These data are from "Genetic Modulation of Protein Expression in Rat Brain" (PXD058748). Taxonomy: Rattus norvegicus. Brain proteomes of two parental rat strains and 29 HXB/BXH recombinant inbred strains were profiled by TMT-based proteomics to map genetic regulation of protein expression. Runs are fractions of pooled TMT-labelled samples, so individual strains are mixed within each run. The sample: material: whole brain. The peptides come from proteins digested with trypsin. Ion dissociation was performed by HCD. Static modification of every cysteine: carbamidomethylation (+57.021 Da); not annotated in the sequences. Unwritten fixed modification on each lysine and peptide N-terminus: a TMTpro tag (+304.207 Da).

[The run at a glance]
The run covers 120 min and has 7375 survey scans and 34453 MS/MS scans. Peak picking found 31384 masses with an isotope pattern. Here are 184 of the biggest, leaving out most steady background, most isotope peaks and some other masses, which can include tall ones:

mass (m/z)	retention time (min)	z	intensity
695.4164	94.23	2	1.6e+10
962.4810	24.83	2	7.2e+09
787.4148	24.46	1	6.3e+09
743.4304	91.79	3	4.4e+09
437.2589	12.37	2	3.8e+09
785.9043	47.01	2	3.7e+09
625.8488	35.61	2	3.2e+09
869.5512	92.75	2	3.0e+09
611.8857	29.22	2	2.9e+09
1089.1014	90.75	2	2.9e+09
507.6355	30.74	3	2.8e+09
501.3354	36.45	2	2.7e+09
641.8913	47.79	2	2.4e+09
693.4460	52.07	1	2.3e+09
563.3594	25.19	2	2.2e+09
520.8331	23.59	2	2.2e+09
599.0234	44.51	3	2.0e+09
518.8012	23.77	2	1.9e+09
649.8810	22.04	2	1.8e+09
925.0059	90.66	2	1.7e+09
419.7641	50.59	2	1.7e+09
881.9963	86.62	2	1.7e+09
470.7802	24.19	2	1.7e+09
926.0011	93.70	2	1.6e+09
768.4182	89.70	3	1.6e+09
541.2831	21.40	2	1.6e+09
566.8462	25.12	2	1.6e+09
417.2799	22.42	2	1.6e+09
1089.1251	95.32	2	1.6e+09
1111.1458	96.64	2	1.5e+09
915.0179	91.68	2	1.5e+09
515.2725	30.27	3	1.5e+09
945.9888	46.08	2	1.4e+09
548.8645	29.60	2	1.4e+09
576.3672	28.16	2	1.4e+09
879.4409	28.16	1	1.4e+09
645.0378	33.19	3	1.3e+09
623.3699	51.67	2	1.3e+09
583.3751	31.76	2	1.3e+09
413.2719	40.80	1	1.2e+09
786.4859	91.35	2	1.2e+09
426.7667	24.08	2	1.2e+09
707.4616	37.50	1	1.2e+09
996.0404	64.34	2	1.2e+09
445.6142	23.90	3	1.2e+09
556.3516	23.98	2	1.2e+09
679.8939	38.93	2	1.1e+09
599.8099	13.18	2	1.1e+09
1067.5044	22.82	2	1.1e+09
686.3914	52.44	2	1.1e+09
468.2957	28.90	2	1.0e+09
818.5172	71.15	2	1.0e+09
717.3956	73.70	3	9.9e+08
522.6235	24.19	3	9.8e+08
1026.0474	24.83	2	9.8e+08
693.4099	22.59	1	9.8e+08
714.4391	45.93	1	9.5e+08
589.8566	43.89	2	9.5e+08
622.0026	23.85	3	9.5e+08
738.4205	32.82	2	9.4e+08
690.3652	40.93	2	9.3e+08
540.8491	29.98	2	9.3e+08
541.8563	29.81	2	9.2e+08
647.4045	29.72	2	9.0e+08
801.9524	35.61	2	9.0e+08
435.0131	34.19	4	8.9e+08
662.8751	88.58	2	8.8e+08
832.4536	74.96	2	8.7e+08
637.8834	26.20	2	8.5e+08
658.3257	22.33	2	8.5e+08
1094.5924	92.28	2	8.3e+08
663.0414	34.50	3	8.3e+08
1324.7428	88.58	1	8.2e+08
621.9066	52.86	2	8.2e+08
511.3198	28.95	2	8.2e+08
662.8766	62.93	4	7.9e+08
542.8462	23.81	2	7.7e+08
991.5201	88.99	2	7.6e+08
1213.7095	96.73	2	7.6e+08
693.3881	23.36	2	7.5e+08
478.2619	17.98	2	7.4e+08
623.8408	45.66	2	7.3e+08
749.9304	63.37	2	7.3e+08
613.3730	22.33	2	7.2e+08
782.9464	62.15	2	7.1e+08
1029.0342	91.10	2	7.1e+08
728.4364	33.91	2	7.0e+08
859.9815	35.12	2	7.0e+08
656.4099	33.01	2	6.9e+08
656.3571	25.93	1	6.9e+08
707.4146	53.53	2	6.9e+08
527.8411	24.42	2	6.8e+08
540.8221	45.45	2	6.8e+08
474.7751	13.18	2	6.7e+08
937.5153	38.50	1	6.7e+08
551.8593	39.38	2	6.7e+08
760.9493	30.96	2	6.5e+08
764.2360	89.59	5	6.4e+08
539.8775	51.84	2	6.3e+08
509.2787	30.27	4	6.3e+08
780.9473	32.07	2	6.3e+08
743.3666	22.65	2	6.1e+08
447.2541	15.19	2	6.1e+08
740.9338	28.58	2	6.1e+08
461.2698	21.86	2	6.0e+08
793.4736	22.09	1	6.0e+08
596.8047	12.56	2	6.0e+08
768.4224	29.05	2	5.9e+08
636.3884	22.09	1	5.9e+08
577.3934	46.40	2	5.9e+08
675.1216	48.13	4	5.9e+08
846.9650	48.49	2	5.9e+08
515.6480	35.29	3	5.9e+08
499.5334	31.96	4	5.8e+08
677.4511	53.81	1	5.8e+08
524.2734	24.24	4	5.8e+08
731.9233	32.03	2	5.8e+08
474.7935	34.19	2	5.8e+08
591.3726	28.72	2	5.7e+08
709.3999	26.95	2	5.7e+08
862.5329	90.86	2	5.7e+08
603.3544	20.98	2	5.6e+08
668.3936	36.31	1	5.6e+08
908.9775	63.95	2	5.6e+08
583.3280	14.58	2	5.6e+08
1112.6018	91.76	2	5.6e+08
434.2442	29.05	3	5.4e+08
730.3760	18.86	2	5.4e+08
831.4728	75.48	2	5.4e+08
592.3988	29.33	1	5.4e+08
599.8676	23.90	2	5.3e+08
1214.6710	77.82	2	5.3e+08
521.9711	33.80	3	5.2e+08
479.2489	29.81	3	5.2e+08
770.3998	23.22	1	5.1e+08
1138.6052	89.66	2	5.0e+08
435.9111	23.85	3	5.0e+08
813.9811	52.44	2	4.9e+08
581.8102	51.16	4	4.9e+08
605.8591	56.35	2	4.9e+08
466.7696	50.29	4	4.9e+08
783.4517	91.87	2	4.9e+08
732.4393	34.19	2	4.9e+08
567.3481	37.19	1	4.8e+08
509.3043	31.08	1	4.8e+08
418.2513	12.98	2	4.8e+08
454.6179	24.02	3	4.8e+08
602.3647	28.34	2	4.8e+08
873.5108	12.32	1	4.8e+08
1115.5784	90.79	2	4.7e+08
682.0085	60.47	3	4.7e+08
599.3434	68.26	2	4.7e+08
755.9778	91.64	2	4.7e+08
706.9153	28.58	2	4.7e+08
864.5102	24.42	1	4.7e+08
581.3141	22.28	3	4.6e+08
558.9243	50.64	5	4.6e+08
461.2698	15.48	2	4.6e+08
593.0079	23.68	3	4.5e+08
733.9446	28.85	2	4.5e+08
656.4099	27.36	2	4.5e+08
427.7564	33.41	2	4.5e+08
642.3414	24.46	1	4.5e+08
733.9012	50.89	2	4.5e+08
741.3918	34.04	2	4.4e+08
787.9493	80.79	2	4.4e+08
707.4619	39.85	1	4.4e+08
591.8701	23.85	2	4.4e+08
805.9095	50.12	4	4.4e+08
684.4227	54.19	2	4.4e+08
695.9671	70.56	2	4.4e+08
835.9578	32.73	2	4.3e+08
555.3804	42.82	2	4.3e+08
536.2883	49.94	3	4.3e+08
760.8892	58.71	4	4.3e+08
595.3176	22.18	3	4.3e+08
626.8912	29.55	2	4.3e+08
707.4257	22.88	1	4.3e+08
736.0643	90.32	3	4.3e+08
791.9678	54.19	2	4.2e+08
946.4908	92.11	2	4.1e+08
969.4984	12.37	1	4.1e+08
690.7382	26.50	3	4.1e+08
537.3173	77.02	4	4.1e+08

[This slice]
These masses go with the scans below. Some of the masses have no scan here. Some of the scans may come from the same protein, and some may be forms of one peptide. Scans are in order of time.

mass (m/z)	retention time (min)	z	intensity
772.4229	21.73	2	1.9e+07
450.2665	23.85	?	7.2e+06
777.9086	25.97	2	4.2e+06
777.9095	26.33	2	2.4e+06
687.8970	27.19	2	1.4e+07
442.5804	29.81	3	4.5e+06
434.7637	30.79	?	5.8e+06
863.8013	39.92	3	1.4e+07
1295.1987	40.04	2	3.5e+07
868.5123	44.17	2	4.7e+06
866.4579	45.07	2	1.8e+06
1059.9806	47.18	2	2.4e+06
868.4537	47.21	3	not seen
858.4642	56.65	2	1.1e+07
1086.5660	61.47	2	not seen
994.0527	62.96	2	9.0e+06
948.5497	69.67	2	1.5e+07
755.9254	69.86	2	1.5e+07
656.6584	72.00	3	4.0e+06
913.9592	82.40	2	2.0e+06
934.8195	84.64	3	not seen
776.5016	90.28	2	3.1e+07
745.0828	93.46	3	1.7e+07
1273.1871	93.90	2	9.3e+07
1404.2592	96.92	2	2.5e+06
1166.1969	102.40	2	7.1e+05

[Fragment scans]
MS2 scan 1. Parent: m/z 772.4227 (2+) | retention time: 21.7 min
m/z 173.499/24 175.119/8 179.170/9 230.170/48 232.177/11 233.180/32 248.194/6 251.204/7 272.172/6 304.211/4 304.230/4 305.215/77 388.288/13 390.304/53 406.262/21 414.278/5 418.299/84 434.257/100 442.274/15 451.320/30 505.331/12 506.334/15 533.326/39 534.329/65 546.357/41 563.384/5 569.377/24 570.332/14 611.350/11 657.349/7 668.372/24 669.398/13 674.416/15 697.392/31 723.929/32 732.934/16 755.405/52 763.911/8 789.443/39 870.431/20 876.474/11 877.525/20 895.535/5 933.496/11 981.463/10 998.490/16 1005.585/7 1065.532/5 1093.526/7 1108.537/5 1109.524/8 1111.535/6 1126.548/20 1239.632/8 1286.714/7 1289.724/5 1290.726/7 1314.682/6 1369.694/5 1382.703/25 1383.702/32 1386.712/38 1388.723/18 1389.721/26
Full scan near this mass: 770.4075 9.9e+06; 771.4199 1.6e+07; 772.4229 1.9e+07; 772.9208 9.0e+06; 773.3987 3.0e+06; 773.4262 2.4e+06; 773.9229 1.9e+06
Ions assigned:
ion	m/z
y1 +K	451.320
y2 +C	611.350
y3 +G	668.372
y4 +S	755.405
y5 +D	870.431
y6 +Q	998.490
y7 +Q	1126.548
b1 +I	418.299
b2 +Q	546.357
b3 +Q	674.416
b4 +D	789.443
b5 +S	876.474
b6 +G	933.496
b7 +C	1093.526
y6-NH3	981.463
y7-H2O	1108.537
y7-NH3	1109.524
a1	390.304
a7	1065.532
precursor-NH3(2+)	763.911
intact tag	305.215
Top candidate: IQQDSGCK (99%)

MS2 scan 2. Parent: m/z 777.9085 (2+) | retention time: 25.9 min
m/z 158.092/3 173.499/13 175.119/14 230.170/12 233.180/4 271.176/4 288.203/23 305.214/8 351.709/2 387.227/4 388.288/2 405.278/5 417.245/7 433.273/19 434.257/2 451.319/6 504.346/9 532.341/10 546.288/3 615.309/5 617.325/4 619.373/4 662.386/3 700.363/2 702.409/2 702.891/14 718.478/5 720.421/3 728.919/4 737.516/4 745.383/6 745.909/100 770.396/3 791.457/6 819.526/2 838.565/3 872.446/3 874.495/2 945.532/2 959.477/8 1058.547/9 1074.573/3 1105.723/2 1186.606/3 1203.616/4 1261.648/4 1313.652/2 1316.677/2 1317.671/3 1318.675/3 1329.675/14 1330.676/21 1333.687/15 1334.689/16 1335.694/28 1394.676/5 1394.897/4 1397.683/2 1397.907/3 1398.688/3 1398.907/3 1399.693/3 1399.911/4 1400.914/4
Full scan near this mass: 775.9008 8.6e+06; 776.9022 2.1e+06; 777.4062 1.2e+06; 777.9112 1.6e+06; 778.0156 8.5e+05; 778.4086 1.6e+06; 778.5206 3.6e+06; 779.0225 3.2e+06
Ions assigned:
ion	m/z
y1 +R	175.119
y2 +I	288.203
y3 +E	417.245
y4 +E	546.288
y5 +A	617.325
b1 +Q	433.273
b2 +V	532.341
b3 +S	619.373
b4 +T	720.421
b5 +A	791.457
y1-NH3	158.092
y2-NH3	271.176
y6-CH4SO	700.363
y8-CH4SO	872.446
y9-CH4SO	959.477
y10-CH4SO	1058.547
b4-H2O	702.409
b6-CH4SO	874.495
b7-CH4SO	945.532
b8-CH4SO	1074.573
b9-CH4SO	1203.616
a1	405.278
a2	504.346
precursor-CH4SO(2+)	745.909
intact tag	305.214
Top candidate: QVSTAM[Oxidation]AEEIR (99%)

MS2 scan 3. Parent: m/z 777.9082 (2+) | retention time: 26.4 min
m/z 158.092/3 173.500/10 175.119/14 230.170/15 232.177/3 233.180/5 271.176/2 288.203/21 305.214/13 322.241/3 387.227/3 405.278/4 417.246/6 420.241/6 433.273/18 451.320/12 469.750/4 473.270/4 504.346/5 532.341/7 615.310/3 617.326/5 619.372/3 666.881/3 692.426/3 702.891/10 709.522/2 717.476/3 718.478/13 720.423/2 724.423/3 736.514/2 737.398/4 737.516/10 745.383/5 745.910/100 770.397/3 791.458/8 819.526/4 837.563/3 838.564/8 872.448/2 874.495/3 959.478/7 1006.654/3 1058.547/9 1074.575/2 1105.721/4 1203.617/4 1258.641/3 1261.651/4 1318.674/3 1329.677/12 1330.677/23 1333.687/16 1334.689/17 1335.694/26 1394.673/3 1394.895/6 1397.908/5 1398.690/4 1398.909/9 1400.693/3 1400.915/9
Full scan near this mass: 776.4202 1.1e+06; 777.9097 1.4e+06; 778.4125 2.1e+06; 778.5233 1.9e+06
The same precursor as scan 2. The peaks in common include scan 2's b2, b3, b4, b5, y1, y2, y3 and y5.
Ions assigned:
ion	m/z
y1 +R	175.119
y2 +I	288.203
y3 +E	417.246
y5 +AE	617.326
b1 +Q	433.273
b2 +V	532.341
b3 +S	619.372
b4 +T	720.423
b5 +A	791.458
y1-NH3	158.092
y2-NH3	271.176
y8-CH4SO	872.448
y9-CH4SO	959.478
y10-CH4SO	1058.547
b6-CH4SO	874.495
b8-CH4SO	1074.575
b9-CH4SO	1203.617
a1	405.278
a2	504.346
a4	692.426
precursor-CH4SO(2+)	745.910
intact tag	305.214
Top candidate: QVSTAM[Oxidation]AEEIR (99%)

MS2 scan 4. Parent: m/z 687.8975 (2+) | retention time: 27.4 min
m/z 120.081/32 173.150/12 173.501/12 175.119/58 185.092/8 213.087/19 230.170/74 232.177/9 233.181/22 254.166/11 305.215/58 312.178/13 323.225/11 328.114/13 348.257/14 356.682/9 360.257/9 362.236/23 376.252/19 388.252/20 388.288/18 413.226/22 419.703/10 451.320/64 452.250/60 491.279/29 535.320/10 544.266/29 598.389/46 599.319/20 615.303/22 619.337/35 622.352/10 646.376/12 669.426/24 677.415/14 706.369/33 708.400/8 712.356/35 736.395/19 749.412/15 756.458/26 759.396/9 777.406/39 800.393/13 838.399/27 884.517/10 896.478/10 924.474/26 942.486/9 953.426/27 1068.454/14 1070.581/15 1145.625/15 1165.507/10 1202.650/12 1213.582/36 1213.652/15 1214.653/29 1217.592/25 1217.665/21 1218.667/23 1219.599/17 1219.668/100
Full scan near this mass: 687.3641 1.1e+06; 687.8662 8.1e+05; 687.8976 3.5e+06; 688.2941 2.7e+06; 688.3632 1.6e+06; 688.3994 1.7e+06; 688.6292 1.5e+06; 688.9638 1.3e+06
Ions assigned:
ion	m/z
y1 +K	451.320
y2 +F	598.389
y3 +A	669.426
y4 +S	756.458
y5 +Q	884.517
b1 +G	362.236
b2 +E	491.279
b3 +Q	619.337
b4 +S	706.369
b5 +A	777.406
b6 +F	924.474
b5-H2O	759.396
a5	749.412
a6	896.478
Imm-F	120.081
intact tag	305.215
Top candidate: GEQSAFK (99%)

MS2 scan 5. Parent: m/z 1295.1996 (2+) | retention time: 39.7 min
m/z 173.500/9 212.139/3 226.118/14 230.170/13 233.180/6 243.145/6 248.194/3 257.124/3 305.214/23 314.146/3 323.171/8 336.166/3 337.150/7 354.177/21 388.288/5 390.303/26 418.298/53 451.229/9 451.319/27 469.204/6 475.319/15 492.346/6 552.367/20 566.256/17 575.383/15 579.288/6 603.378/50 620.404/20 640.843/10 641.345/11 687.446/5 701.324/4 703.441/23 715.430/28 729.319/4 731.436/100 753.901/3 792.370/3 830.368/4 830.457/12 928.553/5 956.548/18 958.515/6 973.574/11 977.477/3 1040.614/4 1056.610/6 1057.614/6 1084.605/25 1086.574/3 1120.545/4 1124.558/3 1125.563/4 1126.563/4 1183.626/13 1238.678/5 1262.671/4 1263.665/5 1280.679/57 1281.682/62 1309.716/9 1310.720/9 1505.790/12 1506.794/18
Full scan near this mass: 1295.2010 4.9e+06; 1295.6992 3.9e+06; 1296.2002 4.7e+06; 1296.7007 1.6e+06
Ions assigned:
ion	m/z
y1 +K	451.319
y2 +T	552.367
y3 +Y	715.430
y4 +D	830.457
y5 +Q	958.515
y6 +Q	1086.574
y7 +P	1183.626
y8 +P	1280.679
y11 +PGA	1505.790
b1 +I	418.298
b2 +G	475.319
b3 +Q	603.378
b4 +Q	731.436
b6 +PQ	956.548
b7 +Q	1084.605
b9 +PG	1238.678
b10 +A	1309.716
y8-H2O	1262.671
a1	390.303
a3	575.383
a4	703.441
a6	928.553
a7	1056.610
internal-QP	226.118
internal-QQ	257.124
internal-GQQ	314.146
internal-PPQ	323.171
internal-QQP	354.177
internal-PQQP	451.229
internal-PQQD	469.204
internal-PPQQD	566.256
internal-PQQPGA	579.288
internal-PPQQDY	729.319
intact tag	305.214
a7 isotope	1057.614
y8-H2O isotope	1263.665
y8 isotope	1281.682
b10 isotope	1310.720
y11 isotope	1506.794
Top candidate: IGQQPQQPGAPPQQDYTK (99%)

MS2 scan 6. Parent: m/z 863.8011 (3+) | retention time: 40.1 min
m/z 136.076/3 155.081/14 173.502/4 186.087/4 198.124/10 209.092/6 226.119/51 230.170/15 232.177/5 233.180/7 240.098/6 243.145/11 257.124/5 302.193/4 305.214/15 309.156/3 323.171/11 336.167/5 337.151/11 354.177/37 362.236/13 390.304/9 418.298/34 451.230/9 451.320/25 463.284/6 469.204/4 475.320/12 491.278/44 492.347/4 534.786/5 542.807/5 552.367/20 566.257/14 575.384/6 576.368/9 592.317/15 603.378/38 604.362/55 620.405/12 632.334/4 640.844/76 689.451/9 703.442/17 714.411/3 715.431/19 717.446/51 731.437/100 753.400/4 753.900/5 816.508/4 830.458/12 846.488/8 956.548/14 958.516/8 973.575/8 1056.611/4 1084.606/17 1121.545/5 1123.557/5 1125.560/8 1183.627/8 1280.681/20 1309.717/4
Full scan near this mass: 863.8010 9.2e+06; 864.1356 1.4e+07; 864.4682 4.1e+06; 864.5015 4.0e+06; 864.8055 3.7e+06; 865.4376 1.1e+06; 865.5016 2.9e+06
Same neutral mass as scan 5, in a different charge state and at about the same time. Recurring here: that scan's b10, y1, y2, y3, y4, y5, y7 and y8.
Ions assigned:
ion	m/z
y1 +K	451.320
y2 +T	552.367
y3 +Y	715.431
y4 +D	830.458
y5 +Q	958.516
y7 +PQ	1183.627
y7(2+)	592.317
y8 +P	1280.681
y8(2+)	640.844
y11(2+) +PGA	753.400
b1 +I	418.298
b2 +G	475.320
b3 +Q	603.378
b4 +Q	731.437
b6 +PQ	956.548
b7 +Q	1084.606
b10 +PGA	1309.717
y6-H2O(2+)	534.786
y8-NH3(2+)	632.334
b4-NH3	714.411
a1	390.304
a3	575.384
a4	703.442
a7	1056.611
internal-PG	155.081
internal-GQ	186.087
internal-QP-CO	198.124
internal-QP	226.119
internal-QQ	257.124
internal-PPQ	323.171
internal-QQP	354.177
internal-PQQP	451.230
internal-PQQD	469.204
internal-PPQQD	566.257
Imm-Y	136.076
intact tag	305.214
y11(2+) isotope	753.900
Top candidate: IGQQPQQPGAPPQQDYTK (99%)

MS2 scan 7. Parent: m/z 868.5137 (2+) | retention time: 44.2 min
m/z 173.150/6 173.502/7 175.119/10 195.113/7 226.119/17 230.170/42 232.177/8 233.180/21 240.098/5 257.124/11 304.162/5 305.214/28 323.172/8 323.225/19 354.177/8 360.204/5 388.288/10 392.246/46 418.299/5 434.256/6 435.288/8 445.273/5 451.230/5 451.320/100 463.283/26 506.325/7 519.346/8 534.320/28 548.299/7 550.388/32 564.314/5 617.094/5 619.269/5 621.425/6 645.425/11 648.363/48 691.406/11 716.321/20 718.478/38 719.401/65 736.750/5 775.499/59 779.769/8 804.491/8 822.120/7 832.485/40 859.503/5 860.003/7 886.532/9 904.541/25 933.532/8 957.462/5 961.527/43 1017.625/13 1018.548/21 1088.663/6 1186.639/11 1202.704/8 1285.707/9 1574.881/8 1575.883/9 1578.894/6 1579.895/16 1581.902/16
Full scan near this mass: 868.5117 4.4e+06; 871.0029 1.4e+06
Ions assigned:
ion	m/z
y1 +K	451.320
y2 +V	550.388
y3 +A	621.425
y4 +P	718.478
y5 +G	775.499
y6 +E	904.541
y7 +L	1017.625
y8 +A	1088.663
y9 +N	1202.704
b1 +S	392.246
b2 +A	463.283
b3 +A	534.320
b4 +N	648.363
b5 +A	719.401
b6 +L	832.485
b7 +E	961.527
b8 +G	1018.548
b10 +PA	1186.639
b11 +V	1285.707
y6-H2O	886.532
b2-H2O	445.273
a2	435.288
a3	506.325
a5	691.406
a6	804.491
a7	933.532
precursor-H2O(2+)	859.503
precursor-NH3(2+)	860.003
internal-GPA	226.119
internal-AAN	257.124
intact tag	305.214
Top candidate: SAANALEGPAVK (99%)

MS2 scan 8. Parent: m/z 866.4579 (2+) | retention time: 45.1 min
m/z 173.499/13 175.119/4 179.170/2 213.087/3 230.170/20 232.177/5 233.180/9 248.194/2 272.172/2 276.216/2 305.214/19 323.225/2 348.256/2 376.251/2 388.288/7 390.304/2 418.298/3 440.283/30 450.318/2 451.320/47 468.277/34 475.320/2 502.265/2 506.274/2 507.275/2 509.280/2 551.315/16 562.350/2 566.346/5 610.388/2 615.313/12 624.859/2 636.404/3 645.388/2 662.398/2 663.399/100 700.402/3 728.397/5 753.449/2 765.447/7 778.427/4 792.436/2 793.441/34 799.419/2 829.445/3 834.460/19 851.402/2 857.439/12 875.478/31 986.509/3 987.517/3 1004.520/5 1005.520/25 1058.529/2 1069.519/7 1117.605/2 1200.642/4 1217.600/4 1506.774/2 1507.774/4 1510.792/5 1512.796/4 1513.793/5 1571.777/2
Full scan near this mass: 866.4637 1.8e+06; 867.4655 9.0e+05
Ions assigned:
ion	m/z
y1 +K	451.320
y2 +D	566.346
y3 +P	663.399
y4 +D	778.427
y5 +P	875.478
y6 +E	1004.520
y7 +L	1117.605
b1 +Y	468.277
b2 +M[Oxidation]	615.313
b3 +L	728.397
b4 +E	857.439
b6 +PD	1069.519
y3-H2O	645.388
y6-H2O	986.509
y8-CH4SO	1200.642
b2-CH4SO	551.315
b4-CH4SO	793.441
b6-CH4SO	1005.520
b8-CH4SO	1217.600
a1	440.283
a3	700.402
a4	829.445
precursor-CH4SO(2+)	834.460
internal-PD	213.087
intact tag	305.214
y6-H2O isotope	987.517
Top candidate: YM[Oxidation]LEPDPDK (99%)

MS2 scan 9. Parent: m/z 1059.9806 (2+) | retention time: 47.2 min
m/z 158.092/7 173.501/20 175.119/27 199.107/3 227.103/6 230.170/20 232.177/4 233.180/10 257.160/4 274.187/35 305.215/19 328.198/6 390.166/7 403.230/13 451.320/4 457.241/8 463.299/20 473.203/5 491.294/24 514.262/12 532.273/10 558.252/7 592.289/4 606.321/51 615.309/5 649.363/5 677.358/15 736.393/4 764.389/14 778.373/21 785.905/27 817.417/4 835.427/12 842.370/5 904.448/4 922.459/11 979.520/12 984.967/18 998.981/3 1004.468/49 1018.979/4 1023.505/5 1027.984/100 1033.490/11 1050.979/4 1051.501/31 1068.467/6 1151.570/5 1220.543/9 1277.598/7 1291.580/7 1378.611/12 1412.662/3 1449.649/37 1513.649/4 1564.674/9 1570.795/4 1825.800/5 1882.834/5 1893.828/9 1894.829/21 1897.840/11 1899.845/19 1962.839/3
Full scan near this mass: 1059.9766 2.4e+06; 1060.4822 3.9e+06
Ions assigned:
ion	m/z
y1 +R	175.119
y2 +V	274.187
y3 +E	403.230
y4 +E	532.273
y6 +YM[Oxidation]	842.370
y8 +PE	1068.467
y13	1513.649
b1 +W	491.294
b2 +D	606.321
b3 +A	677.358
b4 +S	764.389
b5 +A	835.427
b6 +S	922.459
b7 +E	1051.501
b9 +PE	1277.598
y1-NH3	158.092
y2-NH3	257.160
y4-H2O	514.262
y5-CH4SO	615.309
y6-CH4SO	778.373
y8-CH4SO	1004.468
y10-CH4SO	1220.543
y11-CH4SO	1291.580
y12-CH4SO	1378.611
y13-CH4SO	1449.649
y14-CH4SO	1564.674
b5-H2O	817.417
b6-H2O	904.448
b7-H2O	1033.490
a1	463.299
a3	649.363
a4	736.393
a7	1023.505
precursor-CH4SO(2+)	1027.984
precursor-H2O(2+)	1050.979
internal-PEY	390.166
intact tag	305.215
Top candidate: WDASASEPEYM[Oxidation]EEVR (99%)

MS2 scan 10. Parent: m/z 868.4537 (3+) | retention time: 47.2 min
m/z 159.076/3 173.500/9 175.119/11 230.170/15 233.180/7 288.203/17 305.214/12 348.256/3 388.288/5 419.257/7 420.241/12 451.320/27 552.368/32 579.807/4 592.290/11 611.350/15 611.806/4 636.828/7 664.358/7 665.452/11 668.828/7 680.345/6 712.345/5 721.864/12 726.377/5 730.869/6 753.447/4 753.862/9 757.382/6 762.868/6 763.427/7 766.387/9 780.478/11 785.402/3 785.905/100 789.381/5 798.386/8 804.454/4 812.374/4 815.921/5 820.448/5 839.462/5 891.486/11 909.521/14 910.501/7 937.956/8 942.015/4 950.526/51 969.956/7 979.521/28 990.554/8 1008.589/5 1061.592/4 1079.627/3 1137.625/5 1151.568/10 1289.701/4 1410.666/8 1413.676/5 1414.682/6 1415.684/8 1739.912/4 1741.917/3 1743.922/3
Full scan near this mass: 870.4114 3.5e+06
Ions assigned:
ion	m/z
y1 +K	451.320
y2 +T	552.368
y3 +I	665.452
y4 +D	780.478
y5 +E	909.521
y6 +V	1008.589
y7 +A	1079.627
b1 +D	420.241
b4 +RVE	804.454
b7 +EM[Oxidation]A	1151.568
b8(2+) +A	611.806
b9(2+) +N	668.828
b10(2+) +S	712.345
b11(2+) +T	762.868
b12(2+) +A	798.386
b15(2+) +VED	969.956
b11-H2O(2+)	753.862
b12-H2O(2+)	789.381
intact tag	305.214
Top candidate: DRVEEM[Oxidation]AANSTAVEDITK (99%)

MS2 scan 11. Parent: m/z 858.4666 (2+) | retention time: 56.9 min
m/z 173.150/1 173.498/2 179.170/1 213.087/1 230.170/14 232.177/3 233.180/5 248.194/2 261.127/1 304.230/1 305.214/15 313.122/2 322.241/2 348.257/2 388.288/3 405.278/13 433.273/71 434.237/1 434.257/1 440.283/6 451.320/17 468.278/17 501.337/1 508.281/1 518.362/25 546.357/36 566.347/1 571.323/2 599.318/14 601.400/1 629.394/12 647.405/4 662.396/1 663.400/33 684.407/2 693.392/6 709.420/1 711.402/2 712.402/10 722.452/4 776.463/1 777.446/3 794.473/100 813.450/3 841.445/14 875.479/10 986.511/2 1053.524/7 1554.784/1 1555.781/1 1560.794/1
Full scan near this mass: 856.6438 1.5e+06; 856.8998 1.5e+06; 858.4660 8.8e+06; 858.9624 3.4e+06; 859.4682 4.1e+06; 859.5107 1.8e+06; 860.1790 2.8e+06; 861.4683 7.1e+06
Relative to scan 8, the neutral mass is about 15.98 Da lighter. Recurring here: scan 8's b1, y1, y2, y3 and y5. Shifted by that mass: scan 8's b2 to 599.318, b3 to 712.402, b4 to 841.445, b6 to 1053.524.
Ions assigned:
ion	m/z
y1 +K	451.320
y2 +D	566.347
y3 +P	663.400
y5 +PD	875.479
b1 +Y	468.278
b2 +M	599.318
b3 +L	712.402
b4 +E	841.445
b6 +PD	1053.524
y6-H2O	986.511
a1	440.283
a2	571.323
a3	684.407
a4	813.450
intact tag	305.214
Top candidate: YMLEPDPDK (90%)

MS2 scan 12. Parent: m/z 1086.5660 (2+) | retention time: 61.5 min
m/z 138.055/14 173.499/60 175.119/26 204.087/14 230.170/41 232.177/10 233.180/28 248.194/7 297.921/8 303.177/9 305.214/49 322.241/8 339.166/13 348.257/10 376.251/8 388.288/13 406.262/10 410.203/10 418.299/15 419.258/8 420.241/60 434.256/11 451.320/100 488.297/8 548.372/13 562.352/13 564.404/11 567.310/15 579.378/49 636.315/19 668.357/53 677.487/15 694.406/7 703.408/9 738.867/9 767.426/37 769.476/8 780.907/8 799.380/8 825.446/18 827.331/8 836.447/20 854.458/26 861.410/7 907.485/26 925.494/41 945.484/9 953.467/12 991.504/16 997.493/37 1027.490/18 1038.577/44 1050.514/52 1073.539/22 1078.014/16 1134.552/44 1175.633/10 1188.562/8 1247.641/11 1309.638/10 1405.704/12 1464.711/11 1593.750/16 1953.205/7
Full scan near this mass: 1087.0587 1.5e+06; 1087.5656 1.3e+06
Ions assigned:
ion	m/z
y1 +K	451.320
y2 +Q	579.378
y3 +D	694.406
y4 +M	825.446
y6 +GD	997.493
y7 +H	1134.552
y8 +L	1247.641
y10 +SA	1405.704
b1 +D	420.241
b2 +F	567.310
b3 +T	668.357
b4 +V	767.426
b5 +S	854.458
b6 +A	925.494
b7 +L	1038.577
b8 +H	1175.633
b12	1593.750
b13(2+) +Q	861.410
y2-NH3	562.352
b5-H2O	836.447
b6-H2O	907.485
intact tag	305.214
Top candidate: DFTVSALHGDMDQK (99%)

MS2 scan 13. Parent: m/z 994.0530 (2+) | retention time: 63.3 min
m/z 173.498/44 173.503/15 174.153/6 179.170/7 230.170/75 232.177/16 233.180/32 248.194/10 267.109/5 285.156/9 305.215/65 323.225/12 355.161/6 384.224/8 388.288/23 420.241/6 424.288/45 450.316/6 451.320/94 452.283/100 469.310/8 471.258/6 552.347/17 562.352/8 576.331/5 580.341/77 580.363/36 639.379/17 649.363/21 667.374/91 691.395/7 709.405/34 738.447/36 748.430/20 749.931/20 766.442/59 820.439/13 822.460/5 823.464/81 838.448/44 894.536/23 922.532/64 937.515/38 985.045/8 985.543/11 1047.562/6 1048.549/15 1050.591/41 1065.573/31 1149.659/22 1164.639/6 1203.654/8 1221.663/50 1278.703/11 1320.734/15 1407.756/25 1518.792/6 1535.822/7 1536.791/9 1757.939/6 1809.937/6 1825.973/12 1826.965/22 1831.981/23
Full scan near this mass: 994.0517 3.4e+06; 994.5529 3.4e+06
Ions assigned:
ion	m/z
y1 +K	451.320
y2 +E	580.363
y3 +E	709.405
y4 +E	838.448
y5 +V	937.515
y6 +Q	1065.573
y7 +V	1164.639
y8 +G	1221.663
y9 +V	1320.734
y11 +QS	1535.822
b1 +F	452.283
b2 +Q	580.341
b3 +S	667.374
b4 +V	766.442
b5 +G	823.464
b6 +V	922.532
b7 +Q	1050.591
b8 +V	1149.659
b9 +E	1278.703
b10 +E	1407.756
b11 +E	1536.791
y2-H2O	562.352
y3-H2O	691.395
y4-H2O	820.439
y6-H2O	1047.562
y6-NH3	1048.549
y8-H2O	1203.654
b3-H2O	649.363
b4-H2O	748.430
a1	424.288
a2	552.347
a3	639.379
a4	738.447
a6	894.536
precursor-H2O(2+)	985.045
precursor-NH3(2+)	985.543
internal-GVQ	285.156
internal-VGVQ	384.224
intact tag	305.215
Top candidate: FQSVGVQVEEEK (99%)

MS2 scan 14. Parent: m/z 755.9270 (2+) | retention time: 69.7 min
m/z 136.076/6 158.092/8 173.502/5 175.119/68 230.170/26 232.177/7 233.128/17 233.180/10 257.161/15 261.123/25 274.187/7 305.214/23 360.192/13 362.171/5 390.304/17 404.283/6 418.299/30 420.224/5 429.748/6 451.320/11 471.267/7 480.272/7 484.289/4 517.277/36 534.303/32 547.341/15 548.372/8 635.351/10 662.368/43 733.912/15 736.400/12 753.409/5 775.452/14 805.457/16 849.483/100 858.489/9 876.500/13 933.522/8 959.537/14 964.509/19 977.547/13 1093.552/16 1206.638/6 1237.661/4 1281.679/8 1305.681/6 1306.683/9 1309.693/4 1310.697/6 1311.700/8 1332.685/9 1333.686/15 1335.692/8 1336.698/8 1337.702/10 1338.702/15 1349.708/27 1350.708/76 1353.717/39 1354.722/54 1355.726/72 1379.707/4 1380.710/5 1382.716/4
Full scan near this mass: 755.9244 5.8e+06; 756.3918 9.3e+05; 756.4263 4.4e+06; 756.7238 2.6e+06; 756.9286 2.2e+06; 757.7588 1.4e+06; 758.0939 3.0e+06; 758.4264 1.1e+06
Ions assigned:
ion	m/z
y1 +R	175.119
y2 +V	274.187
y4 +PY	534.303
y5 +T	635.351
y6 +T	736.400
y7 +L	849.483
y8 +D	964.509
y9 +E	1093.552
b1 +L	418.299
b2 +E	547.341
b3 +D	662.368
b4 +L	775.452
b5 +T	876.500
b6 +T	977.547
b8 +PY	1237.661
y1-NH3	158.092
y2-NH3	257.161
y3-NH3	420.224
y4-NH3	517.277
y6-NH3(2+)	360.192
b5-H2O	858.489
b6-H2O	959.537
a1	390.304
internal-PY-CO	233.128
internal-PY	261.123
internal-TPY	362.171
Imm-Y	136.076
intact tag	305.214
Top candidate: LEDLTTPYVR (99%)

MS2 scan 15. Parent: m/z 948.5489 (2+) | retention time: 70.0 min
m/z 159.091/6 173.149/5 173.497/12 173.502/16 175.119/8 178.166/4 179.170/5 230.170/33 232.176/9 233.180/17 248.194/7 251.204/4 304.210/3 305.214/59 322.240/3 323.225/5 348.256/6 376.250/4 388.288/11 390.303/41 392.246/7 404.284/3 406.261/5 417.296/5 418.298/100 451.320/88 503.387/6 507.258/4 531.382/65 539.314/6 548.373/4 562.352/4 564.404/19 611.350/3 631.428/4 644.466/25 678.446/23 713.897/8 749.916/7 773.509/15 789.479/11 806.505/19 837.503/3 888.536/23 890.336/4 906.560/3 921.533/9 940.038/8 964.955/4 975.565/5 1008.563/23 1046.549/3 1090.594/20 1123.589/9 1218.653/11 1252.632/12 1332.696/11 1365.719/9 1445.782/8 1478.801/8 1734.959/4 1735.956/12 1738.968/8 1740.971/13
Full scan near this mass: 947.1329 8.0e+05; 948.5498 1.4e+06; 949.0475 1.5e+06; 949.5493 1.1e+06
Ions assigned:
ion	m/z
y1 +K	451.320
y2 +L	564.404
y3 +N	678.446
y4 +Q	806.505
y5 +D	921.533
y6 +S	1008.563
y7 +D	1123.589
y8 +E	1252.632
y9 +I	1365.719
y10 +L	1478.801
b1 +I	418.298
b2 +L	531.382
b3 +I	644.466
b4 +E	773.509
b5 +D	888.536
b6 +S	975.565
b7 +D	1090.594
b8 +Q	1218.653
b9 +N	1332.696
b10 +L	1445.782
y4-NH3	789.479
a1	390.303
a2	503.387
precursor-NH3(2+)	940.038
intact tag	305.214
Top candidate: ILIEDSDQNLK (99%)

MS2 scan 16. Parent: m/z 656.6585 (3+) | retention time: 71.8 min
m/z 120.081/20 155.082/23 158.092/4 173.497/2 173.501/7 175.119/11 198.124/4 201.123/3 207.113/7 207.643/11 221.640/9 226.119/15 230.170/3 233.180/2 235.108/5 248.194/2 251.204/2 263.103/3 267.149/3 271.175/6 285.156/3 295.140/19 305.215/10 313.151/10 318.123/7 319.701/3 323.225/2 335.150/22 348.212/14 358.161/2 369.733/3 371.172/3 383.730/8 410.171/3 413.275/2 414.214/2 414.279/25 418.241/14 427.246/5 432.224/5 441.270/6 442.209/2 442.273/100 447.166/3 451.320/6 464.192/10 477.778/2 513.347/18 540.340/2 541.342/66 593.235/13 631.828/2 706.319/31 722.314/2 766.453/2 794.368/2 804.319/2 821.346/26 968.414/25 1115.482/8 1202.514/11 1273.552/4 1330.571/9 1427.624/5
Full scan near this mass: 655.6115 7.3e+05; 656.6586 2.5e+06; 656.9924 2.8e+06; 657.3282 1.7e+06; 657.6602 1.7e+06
Ions assigned:
ion	m/z
y1 +R	175.119
y2 +C	335.150
y3 +E	464.192
y4 +E	593.235
y5 +I	706.319
y6 +D	821.346
y7 +F	968.414
y8 +F	1115.482
y9 +S	1202.514
y10 +A	1273.552
y11 +G	1330.571
y12 +P	1427.624
b1 +H	442.273
b1(2+)	221.640
b2 +V	541.342
b2(2+)	271.175
b3(2+) +P	319.701
b4(2+) +G	348.212
b5 +A	766.453
b5(2+)	383.730
b6(2+) +S	427.246
b9(2+) +FFD	631.828
y1-NH3	158.092
y2-NH3	318.123
y3-NH3	447.166
y6-NH3	804.319
b6-H2O(2+)	418.241
a1	414.279
a2	513.347
internal-PG	155.082
internal-SF-CO	207.113
internal-PGA	226.119
internal-SF	235.108
internal-FD	263.103
internal-PGAS	313.151
internal-DIE	358.161
internal-FFD	410.171
Imm-F	120.081
intact tag	305.215
Top candidate: HVPGASFFDIEECR (99%)

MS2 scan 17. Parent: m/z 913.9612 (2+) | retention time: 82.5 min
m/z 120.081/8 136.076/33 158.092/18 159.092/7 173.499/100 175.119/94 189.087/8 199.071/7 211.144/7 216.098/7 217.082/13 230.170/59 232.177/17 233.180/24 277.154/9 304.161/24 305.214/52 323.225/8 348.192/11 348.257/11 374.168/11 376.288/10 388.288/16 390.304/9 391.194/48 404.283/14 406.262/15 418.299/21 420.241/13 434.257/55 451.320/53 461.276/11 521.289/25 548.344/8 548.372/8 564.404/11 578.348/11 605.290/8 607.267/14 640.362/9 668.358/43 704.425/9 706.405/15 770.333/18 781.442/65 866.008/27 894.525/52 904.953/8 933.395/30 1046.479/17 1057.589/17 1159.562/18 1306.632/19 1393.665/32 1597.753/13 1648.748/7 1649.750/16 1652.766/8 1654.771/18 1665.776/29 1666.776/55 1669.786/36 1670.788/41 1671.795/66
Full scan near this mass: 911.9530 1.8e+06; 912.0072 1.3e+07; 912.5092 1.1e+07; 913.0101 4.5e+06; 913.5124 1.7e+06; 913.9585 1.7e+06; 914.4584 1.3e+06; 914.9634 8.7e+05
Ions assigned:
ion	m/z
y1 +R	175.119
y2 +E	304.161
y3 +S	391.194
y5 +SE	607.267
y6 +Y	770.333
y7 +Y	933.395
y8 +L	1046.479
y9 +L	1159.562
y10 +F	1306.632
y11 +S	1393.665
b1 +E	434.257
b2 +S	521.289
b3 +F	668.358
b4 +L	781.442
b5 +L	894.525
b6 +Y	1057.589
y1-NH3	158.092
y3-NH3	374.168
a1	406.262
a3	640.362
precursor-H2O(2+)	904.953
internal-SE-CO	189.087
internal-SE-H2O	199.071
internal-SE	217.082
internal-LY	277.154
internal-SFL	348.192
internal-SFLL	461.276
Imm-F	120.081
Imm-Y	136.076
intact tag	305.214
Top candidate: ESFLLYYSESER (99%)

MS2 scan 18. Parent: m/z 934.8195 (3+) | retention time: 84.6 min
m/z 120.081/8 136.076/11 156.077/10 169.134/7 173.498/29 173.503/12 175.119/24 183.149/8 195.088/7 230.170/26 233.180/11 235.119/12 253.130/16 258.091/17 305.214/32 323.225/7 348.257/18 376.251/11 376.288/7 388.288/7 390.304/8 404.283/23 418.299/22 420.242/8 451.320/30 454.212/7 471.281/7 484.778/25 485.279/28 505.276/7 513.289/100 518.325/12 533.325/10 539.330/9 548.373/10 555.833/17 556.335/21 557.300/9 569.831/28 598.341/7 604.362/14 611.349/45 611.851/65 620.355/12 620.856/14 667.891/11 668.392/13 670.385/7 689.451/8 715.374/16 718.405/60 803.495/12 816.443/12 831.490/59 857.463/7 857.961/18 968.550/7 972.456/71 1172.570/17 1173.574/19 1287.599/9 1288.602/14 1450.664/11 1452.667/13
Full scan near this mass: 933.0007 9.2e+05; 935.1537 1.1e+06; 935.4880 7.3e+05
Ions assigned:
ion	m/z
y1 +R	175.119
y6	715.374
y8 +PC	972.456
y10 +TV	1172.570
y11 +D	1287.599
y12 +Y	1450.664
b1 +V	404.283
b2 +E	533.325
b3 +A	604.362
b4 +N	718.405
b5 +L	831.490
b6 +H	968.550
b6(2+)	484.778
b7(2+) +G	513.289
b8(2+) +L	569.831
b9(2+) +T	620.355
b9-H2O(2+)	611.349
b10-H2O(2+)	667.891
b13-H2O(2+)	857.463
b13-NH3(2+)	857.961
a1	376.288
a5	803.495
internal-HG	195.088
internal-PC	258.091
internal-VPCP	454.212
Imm-Y	136.076
intact tag	305.214
b6(2+) isotope	485.279
b9-H2O(2+) isotope	611.851
b9(2+) isotope	620.856
b10-H2O(2+) isotope	668.392
y10 isotope	1173.574
Top candidate: VEANLHGLTLYDTVPCPVTNER (99%)

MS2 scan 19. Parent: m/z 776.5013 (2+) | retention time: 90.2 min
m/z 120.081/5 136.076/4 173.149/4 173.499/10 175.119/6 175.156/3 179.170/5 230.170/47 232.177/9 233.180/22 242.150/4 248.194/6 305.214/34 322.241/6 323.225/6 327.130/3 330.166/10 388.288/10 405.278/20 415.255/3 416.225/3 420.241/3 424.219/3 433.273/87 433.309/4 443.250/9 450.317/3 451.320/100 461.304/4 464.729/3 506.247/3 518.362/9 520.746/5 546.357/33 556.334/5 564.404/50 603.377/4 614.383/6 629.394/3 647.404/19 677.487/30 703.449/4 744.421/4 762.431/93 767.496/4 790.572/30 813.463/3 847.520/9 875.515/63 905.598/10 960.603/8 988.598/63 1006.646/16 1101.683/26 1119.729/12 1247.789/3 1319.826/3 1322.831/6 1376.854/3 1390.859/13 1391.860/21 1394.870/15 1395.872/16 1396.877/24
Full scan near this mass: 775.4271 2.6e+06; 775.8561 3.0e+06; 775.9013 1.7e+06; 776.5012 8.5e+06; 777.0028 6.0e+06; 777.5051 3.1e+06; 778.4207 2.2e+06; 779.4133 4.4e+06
Ions assigned:
ion	m/z
y1 +K	451.320
y2 +I	564.404
y3 +I	677.487
y4 +I	790.572
y6 +SE	1006.646
y7 +I	1119.729
b1 +Q	433.273
b2 +I	546.357
b4 +SE	762.431
b5 +I	875.515
b6 +I	988.598
b7 +I	1101.683
y1-H2O	433.309
b4-H2O	744.421
a1	405.278
a2	518.362
a5	847.520
a6	960.603
precursor-H2O(2+)	767.496
internal-ISE	330.166
internal-ISEI	443.250
intact tag	305.214
Top candidate: QISEIIIK (85%) / QISELLLK (15%)
The sequence fits with Ile and with Leu.

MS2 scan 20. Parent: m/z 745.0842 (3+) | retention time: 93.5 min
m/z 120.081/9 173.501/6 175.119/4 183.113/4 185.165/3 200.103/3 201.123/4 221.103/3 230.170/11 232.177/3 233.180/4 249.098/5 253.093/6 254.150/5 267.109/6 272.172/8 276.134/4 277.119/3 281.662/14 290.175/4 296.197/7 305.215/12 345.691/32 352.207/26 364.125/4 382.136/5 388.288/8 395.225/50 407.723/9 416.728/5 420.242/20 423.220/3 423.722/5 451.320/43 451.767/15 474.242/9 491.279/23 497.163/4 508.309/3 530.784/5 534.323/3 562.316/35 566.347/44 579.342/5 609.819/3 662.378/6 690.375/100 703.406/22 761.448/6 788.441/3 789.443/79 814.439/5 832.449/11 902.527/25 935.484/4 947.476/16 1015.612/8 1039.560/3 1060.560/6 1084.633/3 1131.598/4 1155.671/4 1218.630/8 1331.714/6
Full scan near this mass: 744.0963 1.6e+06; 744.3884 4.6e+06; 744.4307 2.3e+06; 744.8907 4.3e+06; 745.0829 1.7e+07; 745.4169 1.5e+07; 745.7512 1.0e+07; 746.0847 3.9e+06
Ions assigned:
ion	m/z
y1 +K	451.320
y2 +D	566.347
y3 +H	703.406
y3(2+)	352.207
y4 +E	832.449
y4(2+)	416.728
y5 +D	947.476
y5(2+)	474.242
y6 +I	1060.560
y6(2+)	530.784
y7 +A	1131.598
y8 +S	1218.630
y8(2+)	609.819
y9 +L	1331.714
b1 +D	420.242
b2 +A	491.279
b3 +A	562.316
b4 +Q	690.375
b5 +V	789.443
b6 +I	902.527
b7 +L	1015.612
y4-H2O	814.439
y4-H2O(2+)	407.723
b8-H2O	1084.633
b9-H2O	1155.671
a3	534.323
a4	662.378
a5	761.448
internal-LS-H2O	183.113
internal-AQ	200.103
internal-LS	201.123
internal-EH-H2O	249.098
internal-HD	253.093
internal-EH	267.109
internal-DEH-H2O	364.125
internal-DEH	382.136
internal-DEHD	497.163
intact tag	305.215
Top candidate: DAAQVILSAIDEHDK (99%)

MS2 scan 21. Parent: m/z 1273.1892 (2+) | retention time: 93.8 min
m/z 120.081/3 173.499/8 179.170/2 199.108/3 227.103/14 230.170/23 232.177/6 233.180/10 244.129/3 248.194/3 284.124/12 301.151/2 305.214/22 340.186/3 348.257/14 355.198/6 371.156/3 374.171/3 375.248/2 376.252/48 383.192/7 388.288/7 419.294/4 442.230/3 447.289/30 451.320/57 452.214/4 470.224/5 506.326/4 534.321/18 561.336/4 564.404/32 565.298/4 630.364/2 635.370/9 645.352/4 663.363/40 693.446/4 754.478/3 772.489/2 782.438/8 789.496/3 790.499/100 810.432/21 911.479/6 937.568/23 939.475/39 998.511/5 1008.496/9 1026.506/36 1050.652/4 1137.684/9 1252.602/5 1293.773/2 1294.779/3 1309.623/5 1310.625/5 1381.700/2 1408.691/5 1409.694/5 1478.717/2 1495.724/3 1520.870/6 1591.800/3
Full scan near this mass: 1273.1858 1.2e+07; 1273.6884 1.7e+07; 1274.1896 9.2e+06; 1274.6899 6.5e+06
Ions assigned:
ion	m/z
y1 +K	451.320
y2 +L	564.404
y3 +E	693.446
y4 +P	790.499
y5 +F	937.568
y6 +L	1050.652
y7 +S	1137.684
y9 +GV	1293.773
b1 +A	376.252
b2 +A	447.289
b3 +S	534.321
b4 +E	663.363
b5 +F	810.432
b6 +E	939.475
b7 +S	1026.506
b9 +PE	1252.602
b10 +G	1309.623
b11 +V	1408.691
b12 +S	1495.724
y4-H2O	772.489
b4-H2O	645.352
b7-H2O	1008.496
a1	348.257
a2	419.294
a3	506.326
a4	635.370
a5	782.438
a6	911.479
a7	998.511
internal-PE-CO	199.108
internal-PE	227.103
internal-GVS	244.129
internal-PEG	284.124
internal-PEL	340.186
internal-SPEG	371.156
internal-FPE	374.171
internal-PEGV	383.192
internal-PEGVS	470.224
Imm-F	120.081
intact tag	305.214
y9 isotope	1294.779
b10 isotope	1310.625
b11 isotope	1409.694
Top candidate: AASEFESPEGVSLFPELK (99%)

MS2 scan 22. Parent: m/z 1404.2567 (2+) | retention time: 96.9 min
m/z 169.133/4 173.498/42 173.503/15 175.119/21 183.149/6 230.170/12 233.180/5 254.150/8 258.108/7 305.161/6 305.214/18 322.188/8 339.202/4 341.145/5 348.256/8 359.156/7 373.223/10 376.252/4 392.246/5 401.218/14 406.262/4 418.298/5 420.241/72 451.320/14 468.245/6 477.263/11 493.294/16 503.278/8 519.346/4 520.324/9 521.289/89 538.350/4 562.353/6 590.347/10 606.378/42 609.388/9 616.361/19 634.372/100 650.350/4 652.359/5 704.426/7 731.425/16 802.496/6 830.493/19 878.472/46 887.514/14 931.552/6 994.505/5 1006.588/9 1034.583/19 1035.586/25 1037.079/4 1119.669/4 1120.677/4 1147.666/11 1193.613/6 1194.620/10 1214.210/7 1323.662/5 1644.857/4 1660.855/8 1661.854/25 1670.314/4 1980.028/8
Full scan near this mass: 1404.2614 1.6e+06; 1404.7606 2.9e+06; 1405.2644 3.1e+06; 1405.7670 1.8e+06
Ions assigned:
ion	m/z
y1 +R	175.119
y2 +F	322.188
y4 +VV	520.324
y7 +TQE	878.472
y10 +TVD	1193.613
y14	1660.855
b1 +D	420.241
b2 +T	521.289
b3 +L	634.372
b4 +P	731.425
b5 +V	830.493
b6 +G	887.514
b7 +F	1034.583
b8 +I	1147.666
y2-NH3	305.161
b2-H2O	503.278
b3-H2O	616.361
a1	392.246
a2	493.294
a3	606.378
a5	802.496
a7	1006.588
a8	1119.669
internal-PVG	254.150
internal-QE	258.108
internal-PIQ	339.202
internal-QET-H2O	341.145
internal-QET	359.156
internal-PVGF	401.218
internal-PIQE	468.245
intact tag	305.214
a8 isotope	1120.677
Top candidate: DTLPVGFIPIQETVDTQEVVFR (99%)

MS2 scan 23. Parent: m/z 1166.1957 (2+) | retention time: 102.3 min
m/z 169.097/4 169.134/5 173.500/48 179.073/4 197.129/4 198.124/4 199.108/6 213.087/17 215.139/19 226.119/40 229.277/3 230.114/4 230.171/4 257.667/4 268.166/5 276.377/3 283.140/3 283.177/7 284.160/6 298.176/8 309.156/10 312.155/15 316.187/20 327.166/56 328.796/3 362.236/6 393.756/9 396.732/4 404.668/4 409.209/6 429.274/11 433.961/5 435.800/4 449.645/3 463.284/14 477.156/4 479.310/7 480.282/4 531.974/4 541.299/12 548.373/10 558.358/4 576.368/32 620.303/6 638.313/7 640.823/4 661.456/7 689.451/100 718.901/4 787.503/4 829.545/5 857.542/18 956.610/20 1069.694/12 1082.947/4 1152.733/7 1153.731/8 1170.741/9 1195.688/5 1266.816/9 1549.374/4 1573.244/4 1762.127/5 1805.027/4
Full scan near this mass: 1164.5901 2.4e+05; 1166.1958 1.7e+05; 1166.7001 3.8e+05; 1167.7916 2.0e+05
Ions assigned:
ion	m/z
y2 +PV	215.139
y3 +T	316.187
y5 +PQ	541.299
b1 +G	362.236
b2 +T	463.284
b3 +L	576.368
b4 +L	689.451
b6 +PA	857.542
b7 +V	956.610
b8 +L	1069.694
b9 +T	1170.741
y2-H2O	197.129
y3-H2O	298.176
b3-H2O	558.358
b9-H2O	1152.733
a3	548.373
a4	661.456
a6	829.545
internal-PA	169.097
internal-PQ-CO	198.124
internal-TP	199.108
internal-PD	213.087
internal-PQ	226.119
internal-QT	230.114
internal-PAV	268.166
internal-PQT-H2O	309.156
internal-VPD	312.155
internal-PQT	327.166
internal-PVPD	409.209
internal-PDVPQT	638.313
b9-H2O isotope	1153.731
Top candidate: GTLLPAVLTLPVPDVPQTPV (98%)

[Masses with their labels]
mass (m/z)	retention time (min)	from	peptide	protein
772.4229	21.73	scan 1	IQQDSGCK	Khsrp
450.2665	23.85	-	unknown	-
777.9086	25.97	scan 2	QVSTAM[Oxidation]AEEIR	Mfn2
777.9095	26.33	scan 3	QVSTAM[Oxidation]AEEIR	Mfn2
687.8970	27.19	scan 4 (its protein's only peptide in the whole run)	GEQSAFK	Trappc14 (rests on one peptide)
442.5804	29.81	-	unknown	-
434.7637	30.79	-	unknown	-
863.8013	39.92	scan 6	IGQQPQQPGAPPQQDYTK	Khsrp
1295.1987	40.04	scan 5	IGQQPQQPGAPPQQDYTK	Khsrp
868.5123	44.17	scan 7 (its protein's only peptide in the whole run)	SAANALEGPAVK	Rsf1 (rests on one peptide)
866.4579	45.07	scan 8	YM[Oxidation]LEPDPDK	Aak1
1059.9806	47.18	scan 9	WDASASEPEYM[Oxidation]EEVR	Mfn2
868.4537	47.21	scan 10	DRVEEM[Oxidation]AANSTAVEDITK	Akap12
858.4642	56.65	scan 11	YMLEPDPDK	Aak1
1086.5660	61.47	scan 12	DFTVSALHGDMDQK	Eif4a2
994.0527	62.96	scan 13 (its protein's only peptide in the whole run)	FQSVGVQVEEEK	Dlgap1 (rests on one peptide)
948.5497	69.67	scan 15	ILIEDSDQNLK	Ap3d1
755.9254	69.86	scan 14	LEDLTTPYVR	Serpina3n
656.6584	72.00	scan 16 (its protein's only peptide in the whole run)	HVPGASFFDIEECR	Tst (rests on one peptide)
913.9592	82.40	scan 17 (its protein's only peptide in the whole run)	ESFLLYYSESER	Plekhd1 (rests on one peptide)
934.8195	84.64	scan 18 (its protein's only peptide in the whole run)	VEANLHGLTLYDTVPCPVTNER	Dram2 (rests on one peptide)
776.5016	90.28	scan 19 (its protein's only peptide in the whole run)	QISEIIIK	Mycbp2 (rests on one peptide)
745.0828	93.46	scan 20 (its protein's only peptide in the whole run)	DAAQVILSAIDEHDK	Cachd1 (rests on one peptide)
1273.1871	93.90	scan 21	AASEFESPEGVSLFPELK	Clstn1
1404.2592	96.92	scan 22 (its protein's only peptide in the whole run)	DTLPVGFIPIQETVDTQEVVFR	Mvb12b (rests on one peptide)
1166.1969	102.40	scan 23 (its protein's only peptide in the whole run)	GTLLPAVLTLPVPDVPQTPV	Klhdc7a (rests on one peptide)

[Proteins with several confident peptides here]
- Scans 1, 5 and 6: 2 peptides of Far upstream element-binding protein 2 (Khsrp, Q99PF5). These scans cover residues 171-178 and 630-647 of its 721 residues.
- Scans 2, 3 and 9: 2 peptides of Mitofusin-2 (Mfn2, Q8R500). These scans cover residues 260-274 and 429-439 of its 757 residues.